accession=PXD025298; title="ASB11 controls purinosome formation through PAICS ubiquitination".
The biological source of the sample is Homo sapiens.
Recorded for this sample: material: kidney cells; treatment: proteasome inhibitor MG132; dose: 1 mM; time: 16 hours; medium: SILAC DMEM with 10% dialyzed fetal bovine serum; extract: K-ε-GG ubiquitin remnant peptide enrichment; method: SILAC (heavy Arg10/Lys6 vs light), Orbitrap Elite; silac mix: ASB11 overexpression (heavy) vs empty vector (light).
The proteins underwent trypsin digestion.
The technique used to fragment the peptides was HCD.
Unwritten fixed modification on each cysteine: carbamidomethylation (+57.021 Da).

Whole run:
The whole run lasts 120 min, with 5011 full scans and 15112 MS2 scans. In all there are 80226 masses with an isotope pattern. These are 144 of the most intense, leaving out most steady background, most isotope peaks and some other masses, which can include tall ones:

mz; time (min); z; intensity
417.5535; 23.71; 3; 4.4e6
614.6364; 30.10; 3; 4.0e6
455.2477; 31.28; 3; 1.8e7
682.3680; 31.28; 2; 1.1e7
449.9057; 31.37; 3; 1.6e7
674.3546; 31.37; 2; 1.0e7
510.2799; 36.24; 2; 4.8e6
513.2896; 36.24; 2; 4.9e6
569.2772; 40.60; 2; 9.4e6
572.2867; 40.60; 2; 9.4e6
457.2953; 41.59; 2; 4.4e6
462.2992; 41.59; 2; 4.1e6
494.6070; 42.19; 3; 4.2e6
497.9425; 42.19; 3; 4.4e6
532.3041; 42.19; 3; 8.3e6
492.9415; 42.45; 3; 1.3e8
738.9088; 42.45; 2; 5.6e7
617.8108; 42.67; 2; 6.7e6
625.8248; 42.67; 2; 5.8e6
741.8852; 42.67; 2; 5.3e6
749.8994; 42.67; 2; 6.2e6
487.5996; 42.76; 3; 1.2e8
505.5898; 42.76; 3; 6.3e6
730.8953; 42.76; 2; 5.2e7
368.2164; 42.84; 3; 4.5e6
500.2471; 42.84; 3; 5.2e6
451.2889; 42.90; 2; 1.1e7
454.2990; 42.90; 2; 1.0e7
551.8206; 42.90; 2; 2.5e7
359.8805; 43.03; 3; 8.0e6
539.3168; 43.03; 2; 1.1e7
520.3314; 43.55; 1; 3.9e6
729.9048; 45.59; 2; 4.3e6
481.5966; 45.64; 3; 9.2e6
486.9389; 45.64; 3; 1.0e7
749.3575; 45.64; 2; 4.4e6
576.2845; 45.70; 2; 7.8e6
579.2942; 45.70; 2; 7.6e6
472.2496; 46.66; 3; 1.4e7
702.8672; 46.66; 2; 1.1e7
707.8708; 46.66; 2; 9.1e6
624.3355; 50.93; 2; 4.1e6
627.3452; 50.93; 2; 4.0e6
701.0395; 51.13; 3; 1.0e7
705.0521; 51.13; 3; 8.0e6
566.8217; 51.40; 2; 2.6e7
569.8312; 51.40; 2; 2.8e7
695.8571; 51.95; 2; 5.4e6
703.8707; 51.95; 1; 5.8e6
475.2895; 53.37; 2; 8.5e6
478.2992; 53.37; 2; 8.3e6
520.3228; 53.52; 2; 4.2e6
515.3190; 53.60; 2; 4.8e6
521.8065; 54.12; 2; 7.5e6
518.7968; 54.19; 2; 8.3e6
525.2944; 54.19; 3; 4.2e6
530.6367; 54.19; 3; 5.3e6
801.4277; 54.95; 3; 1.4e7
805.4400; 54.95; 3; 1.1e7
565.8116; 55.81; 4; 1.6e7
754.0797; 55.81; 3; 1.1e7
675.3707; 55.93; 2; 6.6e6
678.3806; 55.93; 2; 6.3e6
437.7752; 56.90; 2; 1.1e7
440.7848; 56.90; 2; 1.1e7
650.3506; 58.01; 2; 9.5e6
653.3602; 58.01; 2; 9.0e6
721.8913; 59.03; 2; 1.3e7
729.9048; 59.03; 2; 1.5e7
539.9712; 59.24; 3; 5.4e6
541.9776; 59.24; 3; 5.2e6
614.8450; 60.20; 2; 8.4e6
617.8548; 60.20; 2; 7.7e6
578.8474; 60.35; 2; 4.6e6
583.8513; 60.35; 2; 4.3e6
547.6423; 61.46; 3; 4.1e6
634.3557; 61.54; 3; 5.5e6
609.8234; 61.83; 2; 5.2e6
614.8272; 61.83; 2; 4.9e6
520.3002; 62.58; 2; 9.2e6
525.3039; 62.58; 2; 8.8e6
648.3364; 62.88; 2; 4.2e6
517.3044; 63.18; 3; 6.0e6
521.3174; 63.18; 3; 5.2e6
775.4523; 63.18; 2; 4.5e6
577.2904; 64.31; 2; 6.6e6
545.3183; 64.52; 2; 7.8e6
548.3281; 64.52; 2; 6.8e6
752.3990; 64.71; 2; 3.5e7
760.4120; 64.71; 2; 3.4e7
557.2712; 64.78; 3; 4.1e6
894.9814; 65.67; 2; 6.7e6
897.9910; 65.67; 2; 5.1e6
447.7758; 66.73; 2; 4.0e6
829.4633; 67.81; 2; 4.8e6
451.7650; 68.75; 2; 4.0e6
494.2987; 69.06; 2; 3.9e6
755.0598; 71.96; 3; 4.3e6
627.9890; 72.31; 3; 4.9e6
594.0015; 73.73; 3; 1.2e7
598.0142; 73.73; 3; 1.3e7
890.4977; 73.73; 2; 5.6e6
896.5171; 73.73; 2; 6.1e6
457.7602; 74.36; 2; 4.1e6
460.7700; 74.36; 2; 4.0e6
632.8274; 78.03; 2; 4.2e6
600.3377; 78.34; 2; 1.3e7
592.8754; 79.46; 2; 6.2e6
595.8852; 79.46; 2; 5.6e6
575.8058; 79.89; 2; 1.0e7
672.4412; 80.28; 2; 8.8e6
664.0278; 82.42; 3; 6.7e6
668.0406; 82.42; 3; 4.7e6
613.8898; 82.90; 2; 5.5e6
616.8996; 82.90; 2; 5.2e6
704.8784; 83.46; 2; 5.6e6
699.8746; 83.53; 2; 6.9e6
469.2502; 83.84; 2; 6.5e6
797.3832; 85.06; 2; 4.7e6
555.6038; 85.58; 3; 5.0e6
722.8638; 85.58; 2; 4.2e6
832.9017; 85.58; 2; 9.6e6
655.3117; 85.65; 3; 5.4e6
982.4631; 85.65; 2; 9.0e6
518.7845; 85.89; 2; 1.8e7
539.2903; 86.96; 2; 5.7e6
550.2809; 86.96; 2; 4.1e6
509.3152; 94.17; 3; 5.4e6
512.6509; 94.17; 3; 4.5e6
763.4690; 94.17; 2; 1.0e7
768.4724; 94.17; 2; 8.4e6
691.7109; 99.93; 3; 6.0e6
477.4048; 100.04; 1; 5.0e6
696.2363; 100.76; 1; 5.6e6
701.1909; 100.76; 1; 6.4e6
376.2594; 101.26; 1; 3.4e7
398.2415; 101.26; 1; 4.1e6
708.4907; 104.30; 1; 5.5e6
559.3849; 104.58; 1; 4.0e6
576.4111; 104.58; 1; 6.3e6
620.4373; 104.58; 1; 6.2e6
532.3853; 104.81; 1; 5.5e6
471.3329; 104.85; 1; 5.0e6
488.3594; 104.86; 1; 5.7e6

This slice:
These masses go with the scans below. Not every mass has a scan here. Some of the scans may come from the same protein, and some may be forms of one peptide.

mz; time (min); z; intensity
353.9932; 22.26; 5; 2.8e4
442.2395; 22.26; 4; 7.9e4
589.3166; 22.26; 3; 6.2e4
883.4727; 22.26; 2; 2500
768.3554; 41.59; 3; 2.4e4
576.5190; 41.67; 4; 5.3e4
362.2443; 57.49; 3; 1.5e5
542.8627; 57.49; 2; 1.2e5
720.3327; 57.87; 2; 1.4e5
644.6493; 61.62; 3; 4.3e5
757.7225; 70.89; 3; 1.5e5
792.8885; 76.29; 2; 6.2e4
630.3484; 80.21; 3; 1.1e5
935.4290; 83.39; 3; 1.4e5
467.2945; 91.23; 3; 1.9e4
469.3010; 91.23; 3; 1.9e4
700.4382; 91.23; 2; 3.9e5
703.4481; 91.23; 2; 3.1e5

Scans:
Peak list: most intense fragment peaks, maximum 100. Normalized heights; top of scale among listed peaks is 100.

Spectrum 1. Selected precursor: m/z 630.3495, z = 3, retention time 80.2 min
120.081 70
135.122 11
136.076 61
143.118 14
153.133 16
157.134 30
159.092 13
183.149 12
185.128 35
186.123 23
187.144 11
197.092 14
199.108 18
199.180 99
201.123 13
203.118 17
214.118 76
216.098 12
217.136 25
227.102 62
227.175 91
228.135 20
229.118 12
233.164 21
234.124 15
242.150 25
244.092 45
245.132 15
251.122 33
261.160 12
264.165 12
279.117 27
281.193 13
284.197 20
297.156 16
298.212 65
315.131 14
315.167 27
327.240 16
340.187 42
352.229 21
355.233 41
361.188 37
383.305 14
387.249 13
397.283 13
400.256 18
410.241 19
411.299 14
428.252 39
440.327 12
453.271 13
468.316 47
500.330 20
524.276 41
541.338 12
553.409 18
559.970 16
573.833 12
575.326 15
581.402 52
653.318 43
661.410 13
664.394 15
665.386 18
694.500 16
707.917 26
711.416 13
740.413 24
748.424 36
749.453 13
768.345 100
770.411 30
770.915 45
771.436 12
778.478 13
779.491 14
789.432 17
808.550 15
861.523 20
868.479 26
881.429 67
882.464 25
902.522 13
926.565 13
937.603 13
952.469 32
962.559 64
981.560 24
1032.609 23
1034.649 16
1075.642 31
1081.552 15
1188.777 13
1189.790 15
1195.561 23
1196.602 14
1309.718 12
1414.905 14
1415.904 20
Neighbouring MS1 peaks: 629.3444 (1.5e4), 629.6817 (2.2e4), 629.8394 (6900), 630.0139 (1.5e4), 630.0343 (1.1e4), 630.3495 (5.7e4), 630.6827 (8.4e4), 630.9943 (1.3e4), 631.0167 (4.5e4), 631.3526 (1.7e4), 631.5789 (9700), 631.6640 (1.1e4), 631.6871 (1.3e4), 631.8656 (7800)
Ions assigned: 135.122 is y1-H2O; 153.133 is y1; 199.180 is a2; 227.175 is b2; 242.150 is internal AIG; 244.092 is internal GDA; 264.165 is y2-NH3; 281.193 is y2; 284.197 is internal IGL; 298.212 is b3; 315.131 is internal NEA; 352.229 is y3; 355.233 is internal LAIG; 383.305 is a4; 397.283 is internal IGLI; 411.299 is b4; 440.327 is a5; 468.316 is b5; 524.276 is y5; 553.409 is a6; 581.402 is b6; 653.318 is y6; 694.500 is b7; 768.345 is y7; 881.429 is y8; 952.469 is y9; 1195.561 is y11
Possible sequences: {"ILAIGLINEALDEGDAQK[Label:13C(6)]": "99%"}
Source protein: Ras GTPase-activating-like protein IQGAP1 (IQGAP1, P46940)

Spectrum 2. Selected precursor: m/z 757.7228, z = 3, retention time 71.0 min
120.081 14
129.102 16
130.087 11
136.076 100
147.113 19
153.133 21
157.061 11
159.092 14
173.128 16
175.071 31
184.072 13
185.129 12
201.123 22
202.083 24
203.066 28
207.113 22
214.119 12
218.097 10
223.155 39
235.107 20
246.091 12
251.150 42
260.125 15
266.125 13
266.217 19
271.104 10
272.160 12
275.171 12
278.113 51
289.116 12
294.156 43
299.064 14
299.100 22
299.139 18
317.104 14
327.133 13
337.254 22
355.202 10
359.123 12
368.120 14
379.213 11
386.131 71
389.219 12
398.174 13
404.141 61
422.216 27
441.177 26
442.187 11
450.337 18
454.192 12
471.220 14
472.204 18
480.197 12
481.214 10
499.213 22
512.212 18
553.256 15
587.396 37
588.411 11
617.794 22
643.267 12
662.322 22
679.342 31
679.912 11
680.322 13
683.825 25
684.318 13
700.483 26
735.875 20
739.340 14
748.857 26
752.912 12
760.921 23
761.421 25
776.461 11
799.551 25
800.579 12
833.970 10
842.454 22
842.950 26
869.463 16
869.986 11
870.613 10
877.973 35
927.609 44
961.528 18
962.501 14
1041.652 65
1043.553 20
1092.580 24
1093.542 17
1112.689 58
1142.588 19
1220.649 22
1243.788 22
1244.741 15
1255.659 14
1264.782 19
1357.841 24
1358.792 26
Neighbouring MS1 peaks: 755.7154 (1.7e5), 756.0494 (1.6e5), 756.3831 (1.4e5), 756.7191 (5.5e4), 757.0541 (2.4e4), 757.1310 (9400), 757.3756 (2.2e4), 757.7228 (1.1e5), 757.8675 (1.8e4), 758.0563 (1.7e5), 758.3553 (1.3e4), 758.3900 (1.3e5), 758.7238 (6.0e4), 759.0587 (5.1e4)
Ions assigned: 136.076 is imm. Y; 153.133 is y1; 175.071 is a2; 203.066 is b2; 266.217 is y2; 272.160 is internal SLA; 289.116 is a3; 299.100 is b3-H2O; 337.254 is y3; 386.131 is b4-H2O; 398.174 is internal AYY; 404.141 is b4; 441.177 is internal YYN; 442.187 is internal YYN isotope; 450.337 is y4; 480.197 is internal YNMA; 499.213 is b5-H2O; 512.212 is internal AYYN; 587.396 is y5; 700.483 is y6; 760.921 is y14++; 761.421 is y14++ isotope; 799.551 is y7; 842.454 is y15++; 842.950 is y15++ isotope; 869.463 is y16-NH3++; 877.973 is y16++; 927.609 is y9; 1041.652 is y10; 1112.689 is y11
Possible sequences: {"DSNSLAYYNMANGAVIHLALK[Label:13C(6)]": "99%"}
Source protein: Splicing factor 3A subunit 1 (SF3A1, Q15459)

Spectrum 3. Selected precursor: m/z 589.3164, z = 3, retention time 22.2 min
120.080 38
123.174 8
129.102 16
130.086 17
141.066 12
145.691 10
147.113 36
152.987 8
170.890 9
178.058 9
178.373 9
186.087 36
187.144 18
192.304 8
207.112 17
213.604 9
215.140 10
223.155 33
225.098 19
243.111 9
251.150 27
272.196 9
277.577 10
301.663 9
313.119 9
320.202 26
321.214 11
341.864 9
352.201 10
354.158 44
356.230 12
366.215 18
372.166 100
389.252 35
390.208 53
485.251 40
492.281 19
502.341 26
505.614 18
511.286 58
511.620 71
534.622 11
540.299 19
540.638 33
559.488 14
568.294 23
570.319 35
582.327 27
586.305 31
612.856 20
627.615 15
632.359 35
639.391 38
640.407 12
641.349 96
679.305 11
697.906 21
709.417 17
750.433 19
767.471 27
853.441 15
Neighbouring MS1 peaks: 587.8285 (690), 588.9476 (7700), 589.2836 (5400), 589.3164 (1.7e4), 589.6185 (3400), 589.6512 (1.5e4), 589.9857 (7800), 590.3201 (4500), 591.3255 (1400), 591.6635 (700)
Ions assigned: 120.080 is imm. F; 129.102 is y1-H2O; 130.086 is y1-NH3; 147.113 is y1; 187.144 is internal IT-CO; 207.112 is a2; 215.140 is internal IT; 223.155 is internal HI-CO; 225.098 is internal SH; 251.150 is internal HI; 320.202 is y4++; 352.201 is internal HIT; 354.158 is b3-H2O; 356.230 is internal LK[GG]; 372.166 is b3; 389.252 is y2; 485.251 is b4; 502.341 is y3; 511.286 is y12+++; 511.620 is y12+++ isotope; 540.299 is y13+++; 540.638 is y13+++ isotope; 568.294 is b5-H2O; 582.327 is y9-NH3++; 586.305 is b5; 632.359 is y10-H2O++; 639.391 is y4; 641.349 is y10++; 697.906 is y11++; 750.433 is y5-NH3; 767.471 is y5; 853.441 is b8-H2O
Possible sequences: {"FSHITPSTQQHLK[GG]K": "98%"}
Source protein: Bax inhibitor 1 (TMBIM6, P55061)

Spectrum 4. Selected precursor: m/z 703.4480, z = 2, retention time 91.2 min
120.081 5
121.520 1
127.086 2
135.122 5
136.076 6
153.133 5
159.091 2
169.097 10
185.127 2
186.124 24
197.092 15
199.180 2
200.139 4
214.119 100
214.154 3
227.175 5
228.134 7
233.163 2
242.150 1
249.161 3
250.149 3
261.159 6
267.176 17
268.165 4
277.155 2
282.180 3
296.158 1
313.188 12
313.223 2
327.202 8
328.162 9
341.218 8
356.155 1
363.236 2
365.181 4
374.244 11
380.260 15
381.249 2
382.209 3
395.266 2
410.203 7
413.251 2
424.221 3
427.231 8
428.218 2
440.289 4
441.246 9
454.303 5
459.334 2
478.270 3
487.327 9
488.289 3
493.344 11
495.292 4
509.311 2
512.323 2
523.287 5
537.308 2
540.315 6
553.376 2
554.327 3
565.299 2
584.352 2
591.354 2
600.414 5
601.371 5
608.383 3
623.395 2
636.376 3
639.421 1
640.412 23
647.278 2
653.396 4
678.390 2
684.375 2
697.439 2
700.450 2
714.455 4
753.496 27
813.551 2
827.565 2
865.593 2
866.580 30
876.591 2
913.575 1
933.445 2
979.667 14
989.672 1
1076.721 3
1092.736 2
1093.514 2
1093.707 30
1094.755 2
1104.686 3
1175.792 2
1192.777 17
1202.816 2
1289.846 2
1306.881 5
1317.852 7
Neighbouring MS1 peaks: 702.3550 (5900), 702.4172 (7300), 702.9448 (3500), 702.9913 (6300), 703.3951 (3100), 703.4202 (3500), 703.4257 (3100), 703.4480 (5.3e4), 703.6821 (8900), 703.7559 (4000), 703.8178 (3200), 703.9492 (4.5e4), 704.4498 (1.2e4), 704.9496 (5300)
Ions assigned: 120.081 is imm. F; 135.122 is y1-H2O; 153.133 is y1; 186.124 is a2; 197.092 is b2-NH3; 199.180 is internal LL-CO; 200.139 is internal NL-CO; 214.119 is b2; 227.175 is internal LL; 228.134 is internal NL; 233.163 is internal IF-CO; 249.161 is y2-H2O; 250.149 is y2-NH3; 261.159 is internal IF; 267.176 is y2; 296.158 is b3-NH3; 313.188 is b3; 327.202 is internal VNL; 328.162 is internal NVN; 341.218 is internal NLL; 363.236 is y3-NH3; 374.244 is internal LIF; 380.260 is y3; 410.203 is b4-NH3; 427.231 is b4; 440.289 is internal VNLL; 441.246 is internal NVNL; 454.303 is internal NLLI; 487.327 is internal LLIF; 488.289 is internal FLLN; 493.344 is y4; 512.323 is a5; 523.287 is b5-NH3; 540.315 is b5; 636.376 is b6-NH3; 640.412 is y5; 653.396 is b6; 753.496 is y6; 866.580 is y7; 979.667 is y8; 1093.707 is y9; 1192.777 is y10
Possible sequences: {"VNVNLLIFLLNK[Label:13C(6)]": "99%"}
Source protein: Ras GTPase-activating-like protein IQGAP1 (IQGAP1, P46940) (or a close relative)

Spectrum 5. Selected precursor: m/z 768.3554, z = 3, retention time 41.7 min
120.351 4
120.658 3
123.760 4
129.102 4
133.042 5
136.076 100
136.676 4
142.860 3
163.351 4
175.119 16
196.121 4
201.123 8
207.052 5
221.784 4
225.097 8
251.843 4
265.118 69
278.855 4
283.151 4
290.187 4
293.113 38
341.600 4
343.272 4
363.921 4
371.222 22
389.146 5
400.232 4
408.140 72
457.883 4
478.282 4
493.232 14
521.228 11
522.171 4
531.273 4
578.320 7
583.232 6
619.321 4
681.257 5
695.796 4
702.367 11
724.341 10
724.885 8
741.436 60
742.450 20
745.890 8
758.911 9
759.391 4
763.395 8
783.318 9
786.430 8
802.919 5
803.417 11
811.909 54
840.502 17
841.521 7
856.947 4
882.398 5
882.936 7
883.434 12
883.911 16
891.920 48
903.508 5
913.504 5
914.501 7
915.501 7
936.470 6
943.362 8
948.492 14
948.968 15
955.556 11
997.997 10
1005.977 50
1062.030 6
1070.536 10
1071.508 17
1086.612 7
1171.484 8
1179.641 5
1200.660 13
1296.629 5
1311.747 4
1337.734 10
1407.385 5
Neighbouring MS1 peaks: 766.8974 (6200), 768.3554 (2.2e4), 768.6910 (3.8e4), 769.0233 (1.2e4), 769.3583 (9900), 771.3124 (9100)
Ions assigned: 133.042 is imm. C(cam); 136.076 is imm. Y; 175.119 is y1; 265.118 is a2; 293.113 is b2; 371.222 is y5++; 389.146 is internal DIC; 400.232 is y2-NH3; 408.140 is b3; 478.282 is y7++; 493.232 is a4; 521.228 is b4; 681.257 is b5; 741.436 is y5; 742.450 is y5 isotope; 763.395 is y12++; 802.919 is y13-H2O++; 803.417 is y13-NH3++; 811.909 is y13++; 840.502 is y6; 882.936 is y14-H2O++; 883.434 is y14-NH3++; 891.920 is y14++; 948.492 is y15++; 955.556 is y7; 1005.977 is y16++
Possible sequences: {"YEDICPSTHNMDVPNIK[GG]R": "99%"}
Source protein: Eukaryotic translation initiation factor 5A-1 (EIF5A, P63241) (or a close relative)

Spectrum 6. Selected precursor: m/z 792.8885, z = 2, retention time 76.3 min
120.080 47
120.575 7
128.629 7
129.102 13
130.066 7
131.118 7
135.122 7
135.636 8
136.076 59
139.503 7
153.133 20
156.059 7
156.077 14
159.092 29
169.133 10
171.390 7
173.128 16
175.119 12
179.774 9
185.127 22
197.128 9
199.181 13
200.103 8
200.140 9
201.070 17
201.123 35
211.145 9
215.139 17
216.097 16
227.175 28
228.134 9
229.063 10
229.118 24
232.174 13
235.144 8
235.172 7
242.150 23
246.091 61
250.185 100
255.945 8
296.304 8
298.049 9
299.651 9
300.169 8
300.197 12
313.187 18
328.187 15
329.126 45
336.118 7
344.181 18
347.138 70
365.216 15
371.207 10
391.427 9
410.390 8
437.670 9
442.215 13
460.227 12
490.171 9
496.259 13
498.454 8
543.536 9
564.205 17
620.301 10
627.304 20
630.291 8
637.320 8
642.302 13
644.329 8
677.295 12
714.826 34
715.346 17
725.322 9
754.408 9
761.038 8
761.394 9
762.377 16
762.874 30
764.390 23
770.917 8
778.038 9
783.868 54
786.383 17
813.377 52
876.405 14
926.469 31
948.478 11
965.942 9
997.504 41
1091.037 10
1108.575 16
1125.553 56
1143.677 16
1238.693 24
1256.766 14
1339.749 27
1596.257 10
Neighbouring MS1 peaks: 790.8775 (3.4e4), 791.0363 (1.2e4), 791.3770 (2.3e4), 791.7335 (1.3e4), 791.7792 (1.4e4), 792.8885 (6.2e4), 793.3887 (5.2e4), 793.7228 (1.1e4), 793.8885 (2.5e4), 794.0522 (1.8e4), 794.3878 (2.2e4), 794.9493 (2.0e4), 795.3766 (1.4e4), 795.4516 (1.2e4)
Ions assigned: 135.122 is y1-H2O; 153.133 is y1; 159.092 is imm. W; 229.063 is b2-NH3; 232.174 is y2-H2O; 246.091 is b2; 250.185 is y2; 313.187 is internal LQA; 329.126 is b3-H2O; 347.138 is b3; 365.216 is y3; 371.207 is internal AIW; 442.215 is b4-H2O; 460.227 is b4; 496.259 is y4; 564.205 is internal WMMD; 627.304 is y5; 642.302 is b6-NH3; 754.408 is b7-H2O; 783.868 is precursor-H2O++; 813.377 is y6; 926.469 is y7; 997.504 is y8; 1125.553 is y9
Possible sequences: {"MNTLQAIWMMDPK[Label:13C(6)]": "99%"}
Source protein: Heat shock protein 75 kDa, mitochondrial (TRAP1, Q12931)

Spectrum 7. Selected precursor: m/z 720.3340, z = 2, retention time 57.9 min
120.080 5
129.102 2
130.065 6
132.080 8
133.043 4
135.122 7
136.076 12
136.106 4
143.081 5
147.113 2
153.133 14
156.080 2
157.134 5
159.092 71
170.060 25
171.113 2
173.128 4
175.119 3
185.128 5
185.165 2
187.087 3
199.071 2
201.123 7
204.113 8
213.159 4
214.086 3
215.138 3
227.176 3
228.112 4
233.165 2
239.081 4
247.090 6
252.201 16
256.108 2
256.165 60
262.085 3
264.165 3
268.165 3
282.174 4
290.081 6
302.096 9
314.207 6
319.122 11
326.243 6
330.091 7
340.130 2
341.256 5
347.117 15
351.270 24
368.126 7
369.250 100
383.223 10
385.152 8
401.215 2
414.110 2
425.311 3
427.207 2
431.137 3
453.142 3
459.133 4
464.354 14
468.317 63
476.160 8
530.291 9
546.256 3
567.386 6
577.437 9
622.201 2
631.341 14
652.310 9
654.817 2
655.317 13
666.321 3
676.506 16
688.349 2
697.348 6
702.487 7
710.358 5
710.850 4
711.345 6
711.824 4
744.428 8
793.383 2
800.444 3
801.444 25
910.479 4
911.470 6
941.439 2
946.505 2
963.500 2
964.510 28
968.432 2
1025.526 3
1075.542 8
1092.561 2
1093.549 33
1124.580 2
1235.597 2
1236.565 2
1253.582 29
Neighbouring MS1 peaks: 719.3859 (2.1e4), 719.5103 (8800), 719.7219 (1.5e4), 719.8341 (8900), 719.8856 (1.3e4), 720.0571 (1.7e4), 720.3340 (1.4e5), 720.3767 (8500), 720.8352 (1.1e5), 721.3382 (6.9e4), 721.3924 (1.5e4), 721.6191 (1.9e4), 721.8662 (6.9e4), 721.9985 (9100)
Ions assigned: 120.080 is imm. F; 133.043 is imm. C(cam); 135.122 is y1-H2O; 136.076 is imm. Y; 136.106 is y1-NH3; 153.133 is y1; 159.092 is imm. W; 264.165 is y2-H2O; 282.174 is y2; 319.122 is a2; 347.117 is b2; 383.223 is y3; 453.142 is internal CEY; 476.160 is b3; 530.291 is y4; 631.341 is y5; 711.824 is precursor-NH3++; 744.428 is y6; 801.444 is y7; 946.505 is y8-H2O; 964.510 is y8; 1075.542 is y9-H2O; 1093.549 is y9; 1236.565 is y10-NH3; 1253.582 is y10
Possible sequences: {"WCEYGLTFTEK[Label:13C(6)]": "99%"}
Source protein: Non-selective voltage-gated ion channel VDAC2 (VDAC2, P45880)

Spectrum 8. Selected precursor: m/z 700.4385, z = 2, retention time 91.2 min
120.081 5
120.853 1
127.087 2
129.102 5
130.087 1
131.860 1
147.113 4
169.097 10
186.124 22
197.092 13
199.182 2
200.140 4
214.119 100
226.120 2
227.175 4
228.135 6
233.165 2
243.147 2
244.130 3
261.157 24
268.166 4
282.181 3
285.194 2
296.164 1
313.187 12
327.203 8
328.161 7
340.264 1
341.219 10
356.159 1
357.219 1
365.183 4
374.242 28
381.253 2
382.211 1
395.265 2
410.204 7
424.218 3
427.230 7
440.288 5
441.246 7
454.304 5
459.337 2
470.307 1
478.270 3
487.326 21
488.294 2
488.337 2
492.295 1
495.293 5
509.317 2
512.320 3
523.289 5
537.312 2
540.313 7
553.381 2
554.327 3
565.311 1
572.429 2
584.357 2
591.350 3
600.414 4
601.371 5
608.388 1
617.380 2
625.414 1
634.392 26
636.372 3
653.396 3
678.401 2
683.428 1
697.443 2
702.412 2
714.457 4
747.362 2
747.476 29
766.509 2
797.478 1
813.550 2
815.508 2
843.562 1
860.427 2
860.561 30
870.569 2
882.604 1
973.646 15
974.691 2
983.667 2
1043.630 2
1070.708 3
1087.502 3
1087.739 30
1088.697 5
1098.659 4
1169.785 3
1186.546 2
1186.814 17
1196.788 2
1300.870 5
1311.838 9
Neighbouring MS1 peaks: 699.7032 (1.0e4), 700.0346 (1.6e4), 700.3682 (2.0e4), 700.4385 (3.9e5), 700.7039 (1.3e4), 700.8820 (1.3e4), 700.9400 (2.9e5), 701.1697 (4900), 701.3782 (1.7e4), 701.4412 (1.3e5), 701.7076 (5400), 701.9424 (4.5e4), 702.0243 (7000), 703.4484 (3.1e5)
Compared with scan 4, this peptide measures about 6.02 Da lighter. Shared peaks include scan 4's b2, b3, b4, b5 and b6. Shifted by that mass: that scan's y1 to 147.113, y2 to 261.157, y3 to 374.242, y4 to 487.326, y5 to 634.392.
Ions assigned: 120.081 is imm. F; 129.102 is y1-H2O; 130.087 is y1-NH3; 147.113 is y1; 186.124 is a2; 197.092 is b2-NH3; 199.182 is internal LL-CO; 200.140 is internal NL-CO; 214.119 is b2; 227.175 is internal LL; 228.135 is internal NL; 243.147 is y2-H2O; 244.130 is y2-NH3; 261.157 is y2; 285.194 is a3; 296.164 is b3-NH3; 313.187 is b3; 327.203 is internal VNL; 328.161 is internal NVN; 340.264 is internal LLI; 341.219 is internal NLL; 374.242 is y3; 410.204 is b4-NH3; 427.230 is b4; 440.288 is internal VNLL; 441.246 is internal NVNL; 454.304 is internal NLLI; 487.326 is y4; 488.294 is internal FLLN; 488.337 is y4 isotope; 512.320 is a5; 523.289 is b5-NH3; 540.313 is b5; 634.392 is y5; 636.372 is b6-NH3; 653.396 is b6; 747.476 is y6; 860.561 is y7; 973.646 is y8
Possible sequences: {"VNVNLLIFLLNK": "99%"}
Source protein: Ras GTPase-activating-like protein IQGAP1 (IQGAP1, P46940) (or a close relative)

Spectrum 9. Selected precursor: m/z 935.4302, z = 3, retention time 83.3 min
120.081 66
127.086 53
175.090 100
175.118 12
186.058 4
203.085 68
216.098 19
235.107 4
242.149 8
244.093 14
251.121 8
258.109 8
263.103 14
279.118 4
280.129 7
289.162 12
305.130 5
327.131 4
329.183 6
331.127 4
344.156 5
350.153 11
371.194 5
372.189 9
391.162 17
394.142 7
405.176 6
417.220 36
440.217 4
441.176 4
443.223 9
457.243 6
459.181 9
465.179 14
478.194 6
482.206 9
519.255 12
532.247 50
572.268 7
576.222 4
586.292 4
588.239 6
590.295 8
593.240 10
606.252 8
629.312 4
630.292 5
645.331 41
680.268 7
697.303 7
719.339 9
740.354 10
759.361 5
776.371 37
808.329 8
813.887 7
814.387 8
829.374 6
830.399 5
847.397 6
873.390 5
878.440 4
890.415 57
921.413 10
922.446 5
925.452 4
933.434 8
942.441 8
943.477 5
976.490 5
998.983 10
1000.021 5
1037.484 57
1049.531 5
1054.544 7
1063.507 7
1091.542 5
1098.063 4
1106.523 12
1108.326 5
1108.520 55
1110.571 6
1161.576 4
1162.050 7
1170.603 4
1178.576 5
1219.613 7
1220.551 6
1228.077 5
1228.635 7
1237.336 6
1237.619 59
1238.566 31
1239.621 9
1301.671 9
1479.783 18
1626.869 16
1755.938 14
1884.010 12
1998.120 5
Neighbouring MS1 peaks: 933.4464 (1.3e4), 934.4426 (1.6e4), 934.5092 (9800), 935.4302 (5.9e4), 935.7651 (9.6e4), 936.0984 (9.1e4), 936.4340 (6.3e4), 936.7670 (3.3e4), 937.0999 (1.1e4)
Ions assigned: 120.081 is imm. F; 175.090 is a2; 175.118 is y1; 203.085 is b2; 216.098 is internal QS; 235.107 is internal FD-CO; 242.149 is internal QI; 244.093 is internal DQ; 251.121 is internal MF-CO; 258.109 is internal QE; 263.103 is internal FD; 279.118 is internal MF; 289.162 is y2; 329.183 is internal SQI; 331.127 is internal DQS; 344.156 is internal QSQ; 350.153 is b3; 371.194 is internal IQE; 372.189 is internal K[GG]E; 391.162 is internal FDQ; 394.142 is internal MFD; 405.176 is internal QEF; 417.220 is y3; 443.223 is internal K[GG]EA; 457.243 is internal QSQI; 459.181 is internal DQSQ; 465.179 is b4; 478.194 is internal FDQS; 519.255 is internal EFK[GG]; 532.247 is y4; 590.295 is internal FK[GG]EA; 593.240 is b5; 645.331 is y5; 680.268 is b6; 740.354 is y11++; 776.371 is y6; 808.329 is b7; 813.887 is y12++; 814.387 is y12++ isotope; 873.390 is y7-NH3; 890.415 is y7; 921.413 is b8; 933.434 is y14-H2O++; 942.441 is y14++; 998.983 is y15++; 1037.484 is y8; 1106.523 is y17++; 1108.520 is y9; 1162.050 is y18-NH3++; 1228.077 is y19++
Possible sequences: {"AMFDQSQIQEFK[GG]EAFNMIDQNR": "99%"}
Source protein: Myosin regulatory light chain 12A (MYL12A, P19105) (or a close relative)

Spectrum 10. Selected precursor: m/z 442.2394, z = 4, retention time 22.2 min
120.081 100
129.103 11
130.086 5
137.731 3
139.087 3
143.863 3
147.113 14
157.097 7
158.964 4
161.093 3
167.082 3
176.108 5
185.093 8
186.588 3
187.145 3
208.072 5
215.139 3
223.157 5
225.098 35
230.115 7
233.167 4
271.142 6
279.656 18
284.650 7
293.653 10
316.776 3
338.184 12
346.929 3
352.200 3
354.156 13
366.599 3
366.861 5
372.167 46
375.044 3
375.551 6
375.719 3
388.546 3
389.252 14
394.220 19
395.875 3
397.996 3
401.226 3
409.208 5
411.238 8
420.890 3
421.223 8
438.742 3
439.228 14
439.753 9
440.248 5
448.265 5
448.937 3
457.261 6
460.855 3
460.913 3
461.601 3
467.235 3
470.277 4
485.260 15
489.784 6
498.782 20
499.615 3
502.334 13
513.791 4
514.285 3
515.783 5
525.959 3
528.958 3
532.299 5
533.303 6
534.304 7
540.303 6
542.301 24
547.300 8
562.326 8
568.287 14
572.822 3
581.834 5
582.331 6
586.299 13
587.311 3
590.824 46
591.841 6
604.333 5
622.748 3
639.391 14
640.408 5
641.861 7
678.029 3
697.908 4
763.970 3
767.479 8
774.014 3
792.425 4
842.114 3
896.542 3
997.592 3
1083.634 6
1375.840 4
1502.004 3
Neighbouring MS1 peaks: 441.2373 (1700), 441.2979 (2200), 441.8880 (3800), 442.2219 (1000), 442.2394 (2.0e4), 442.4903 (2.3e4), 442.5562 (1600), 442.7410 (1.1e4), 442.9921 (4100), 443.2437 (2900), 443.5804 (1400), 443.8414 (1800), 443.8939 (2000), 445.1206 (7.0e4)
Same neutral mass as scan 3, in a different charge state and at about the same time. Shared peaks include scan 3's b4, b5, y1, y2, y3, y4, y11++ and y13+++.
Ions assigned: 120.081 is imm. F; 129.103 is y1-H2O; 130.086 is y1-NH3; 147.113 is y1; 157.097 is internal PS-CO; 167.082 is internal PS-H2O; 185.093 is internal PS; 186.588 is b3++; 187.145 is internal IT-CO; 215.139 is internal IT; 225.098 is internal SH; 230.115 is internal TQ; 284.650 is b5-H2O++; 293.653 is b5++; 338.184 is internal SHI; 352.200 is internal HIT; 354.156 is b3-H2O; 372.167 is b3; 375.719 is y5-NH3++; 389.252 is y2; 394.220 is y9+++; 439.228 is internal SHIT; 439.753 is y6-NH3++; 440.248 is y6-NH3++ isotope; 448.265 is y6++; 457.261 is a4; 467.235 is b4-H2O; 485.260 is b4; 489.784 is y7-H2O++; 498.782 is y7++; 502.334 is y3; 533.303 is y8-H2O++; 540.303 is y13+++; 542.301 is y8++; 568.287 is b5-H2O; 581.834 is y9-H2O++; 582.331 is y9-H2O++ isotope; 586.299 is b5; 587.311 is b5 isotope; 590.824 is y9++; 639.391 is y4; 697.908 is y11++
Possible sequences: {"FSHITPSTQQHLK[GG]K": "99%"}
Source protein: Bax inhibitor 1 (TMBIM6, P55061)

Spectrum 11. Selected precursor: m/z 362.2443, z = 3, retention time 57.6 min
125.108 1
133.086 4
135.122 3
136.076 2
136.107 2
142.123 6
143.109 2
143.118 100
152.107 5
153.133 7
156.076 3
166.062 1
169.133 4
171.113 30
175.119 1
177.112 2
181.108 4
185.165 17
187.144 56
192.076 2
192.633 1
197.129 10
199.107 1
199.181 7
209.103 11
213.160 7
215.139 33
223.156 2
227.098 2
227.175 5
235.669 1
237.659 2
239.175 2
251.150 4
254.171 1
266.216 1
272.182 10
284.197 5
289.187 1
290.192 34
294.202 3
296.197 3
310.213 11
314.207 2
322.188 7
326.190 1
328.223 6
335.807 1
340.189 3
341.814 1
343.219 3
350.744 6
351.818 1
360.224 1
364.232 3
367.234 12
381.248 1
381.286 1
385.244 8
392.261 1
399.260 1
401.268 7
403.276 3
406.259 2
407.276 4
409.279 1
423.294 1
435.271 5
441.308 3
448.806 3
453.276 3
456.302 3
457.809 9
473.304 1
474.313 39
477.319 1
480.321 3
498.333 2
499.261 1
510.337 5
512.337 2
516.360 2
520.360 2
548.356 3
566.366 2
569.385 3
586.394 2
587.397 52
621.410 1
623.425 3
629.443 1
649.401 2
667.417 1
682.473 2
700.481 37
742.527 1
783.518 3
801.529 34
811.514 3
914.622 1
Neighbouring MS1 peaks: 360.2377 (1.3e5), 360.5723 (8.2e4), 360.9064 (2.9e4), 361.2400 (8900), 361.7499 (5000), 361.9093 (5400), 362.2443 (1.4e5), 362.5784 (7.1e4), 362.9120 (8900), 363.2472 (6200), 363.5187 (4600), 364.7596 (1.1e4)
Ions assigned: 135.122 is y1-H2O; 136.107 is y1-NH3; 143.118 is a2; 153.133 is y1; 171.113 is b2; 181.108 is internal AH-CO; 185.165 is internal VL-CO; 187.144 is internal LT-CO; 197.129 is internal LT-H2O; 199.181 is internal IL-CO; 209.103 is internal AH; 213.160 is internal VL; 215.139 is internal LT; 227.175 is internal IL; 237.659 is y4++; 272.182 is y2-H2O; 284.197 is b3; 290.192 is y2; 294.202 is y5++; 296.197 is internal VLT-H2O; 310.213 is internal LTI-H2O; 314.207 is internal VLT; 322.188 is internal LAH; 328.223 is internal LTI; 343.219 is y3-H2O; 350.744 is y6++; 367.234 is b4-H2O; 385.244 is b4; 392.261 is y7-H2O++; 401.268 is y7++; 435.271 is internal LLAH; 441.308 is internal LTIL; 448.806 is y8-H2O++; 456.302 is y4-H2O; 457.809 is y8++; 474.313 is y4; 480.321 is b5-H2O; 498.333 is b5; 587.397 is y5; 700.481 is y6; 783.518 is y7-H2O; 801.529 is y7
Possible sequences: {"AVLTILLAHK[Label:13C(6)]": "99%"}
Source protein: Zinc finger C3HC-type protein 1 (ZC3HC1, Q86WB0)

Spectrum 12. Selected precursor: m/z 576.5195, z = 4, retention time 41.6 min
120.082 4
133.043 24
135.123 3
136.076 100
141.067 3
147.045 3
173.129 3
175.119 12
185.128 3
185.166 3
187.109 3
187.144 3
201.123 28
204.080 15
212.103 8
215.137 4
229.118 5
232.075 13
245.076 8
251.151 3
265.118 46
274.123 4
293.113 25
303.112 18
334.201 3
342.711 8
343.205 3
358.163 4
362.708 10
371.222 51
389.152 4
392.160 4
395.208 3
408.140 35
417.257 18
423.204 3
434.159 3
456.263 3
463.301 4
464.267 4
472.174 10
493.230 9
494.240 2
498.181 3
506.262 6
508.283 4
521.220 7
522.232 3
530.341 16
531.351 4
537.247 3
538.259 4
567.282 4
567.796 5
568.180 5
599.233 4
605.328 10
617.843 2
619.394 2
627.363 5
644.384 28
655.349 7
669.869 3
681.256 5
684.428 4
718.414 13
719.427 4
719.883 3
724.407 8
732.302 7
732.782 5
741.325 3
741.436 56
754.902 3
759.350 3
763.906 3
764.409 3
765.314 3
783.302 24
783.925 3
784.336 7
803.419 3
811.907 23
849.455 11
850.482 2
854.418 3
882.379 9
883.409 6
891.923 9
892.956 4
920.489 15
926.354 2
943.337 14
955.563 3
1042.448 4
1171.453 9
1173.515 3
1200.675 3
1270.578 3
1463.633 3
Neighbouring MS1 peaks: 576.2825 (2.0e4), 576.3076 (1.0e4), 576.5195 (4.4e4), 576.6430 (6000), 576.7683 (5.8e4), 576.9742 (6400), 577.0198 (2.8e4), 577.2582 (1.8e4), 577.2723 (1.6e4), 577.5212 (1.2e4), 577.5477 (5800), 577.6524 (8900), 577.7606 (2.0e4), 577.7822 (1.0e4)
Same neutral mass as scan 5, at another charge and at about the same time. Shared peaks include scan 5's b3, b4, b5, y1, y5, y5++, y13++ and y14++.
Ions assigned: 133.043 is imm. C(cam); 136.076 is imm. Y; 175.119 is y1; 201.123 is internal DI-CO; 212.103 is internal PN; 229.118 is internal DI; 245.076 is internal ED; 265.118 is a2; 274.123 is internal IC; 293.113 is b2; 358.163 is internal EDI; 362.708 is y5-NH3++; 371.222 is y5++; 389.152 is internal DIC; 408.140 is b3; 417.257 is y2; 423.204 is internal PSTH; 493.230 is a4; 494.240 is a4 isotope; 498.181 is internal HNMD; 521.220 is b4; 522.232 is b4 isotope; 530.341 is y3; 531.351 is y3 isotope; 537.247 is internal PSTHN; 627.363 is y4-NH3; 644.384 is y4; 681.256 is b5; 724.407 is y5-NH3; 741.436 is y5; 811.907 is y13++; 883.409 is y14-NH3++; 891.923 is y14++
Possible sequences: {"YEDICPSTHNMDVPNIK[GG]R": "99%"}
Source protein: Eukaryotic translation initiation factor 5A-1 (EIF5A, P63241) (or a close relative)

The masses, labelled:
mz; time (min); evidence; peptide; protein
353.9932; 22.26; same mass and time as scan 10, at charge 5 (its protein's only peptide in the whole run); FSHITPSTQQHLK[GG]K; TMBIM6 (rests on one peptide)
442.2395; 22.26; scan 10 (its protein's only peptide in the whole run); FSHITPSTQQHLK[GG]K; TMBIM6 (rests on one peptide)
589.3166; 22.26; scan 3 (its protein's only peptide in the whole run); FSHITPSTQQHLK[GG]K; TMBIM6 (rests on one peptide)
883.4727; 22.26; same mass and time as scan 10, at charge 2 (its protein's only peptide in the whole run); FSHITPSTQQHLK[GG]K; TMBIM6 (rests on one peptide)
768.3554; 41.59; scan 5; YEDICPSTHNMDVPNIK[GG]R; EIF5A (or a close relative)
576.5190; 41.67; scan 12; YEDICPSTHNMDVPNIK[GG]R; EIF5A (or a close relative)
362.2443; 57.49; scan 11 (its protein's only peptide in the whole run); AVLTILLAHK[Label:13C(6)]; ZC3HC1 (rests on one peptide)
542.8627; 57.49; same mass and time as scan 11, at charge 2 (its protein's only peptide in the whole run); AVLTILLAHK[Label:13C(6)]; ZC3HC1 (rests on one peptide)
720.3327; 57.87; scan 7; WCEYGLTFTEK[Label:13C(6)]; VDAC2
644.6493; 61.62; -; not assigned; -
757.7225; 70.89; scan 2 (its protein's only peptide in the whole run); DSNSLAYYNMANGAVIHLALK[Label:13C(6)]; SF3A1 (rests on one peptide)
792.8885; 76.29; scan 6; MNTLQAIWMMDPK[Label:13C(6)]; TRAP1
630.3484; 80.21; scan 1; ILAIGLINEALDEGDAQK[Label:13C(6)]; IQGAP1
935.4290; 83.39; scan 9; AMFDQSQIQEFK[GG]EAFNMIDQNR; MYL12A (or a close relative)
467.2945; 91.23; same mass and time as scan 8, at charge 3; VNVNLLIFLLNK; IQGAP1 (or a close relative)
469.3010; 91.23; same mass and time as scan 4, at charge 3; VNVNLLIFLLNK[Label:13C(6)]; IQGAP1 (or a close relative)
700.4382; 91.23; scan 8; VNVNLLIFLLNK; IQGAP1 (or a close relative)
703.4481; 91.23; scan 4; VNVNLLIFLLNK[Label:13C(6)]; IQGAP1 (or a close relative)

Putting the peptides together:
- Scans 1, 4 and 8: 2 peptides of Ras GTPase-activating-like protein IQGAP1 (IQGAP1, P46940). These scans cover residues 539-556 and 1641-1652 of its 1657 residues. 1 of the peptides could also come from a close relative.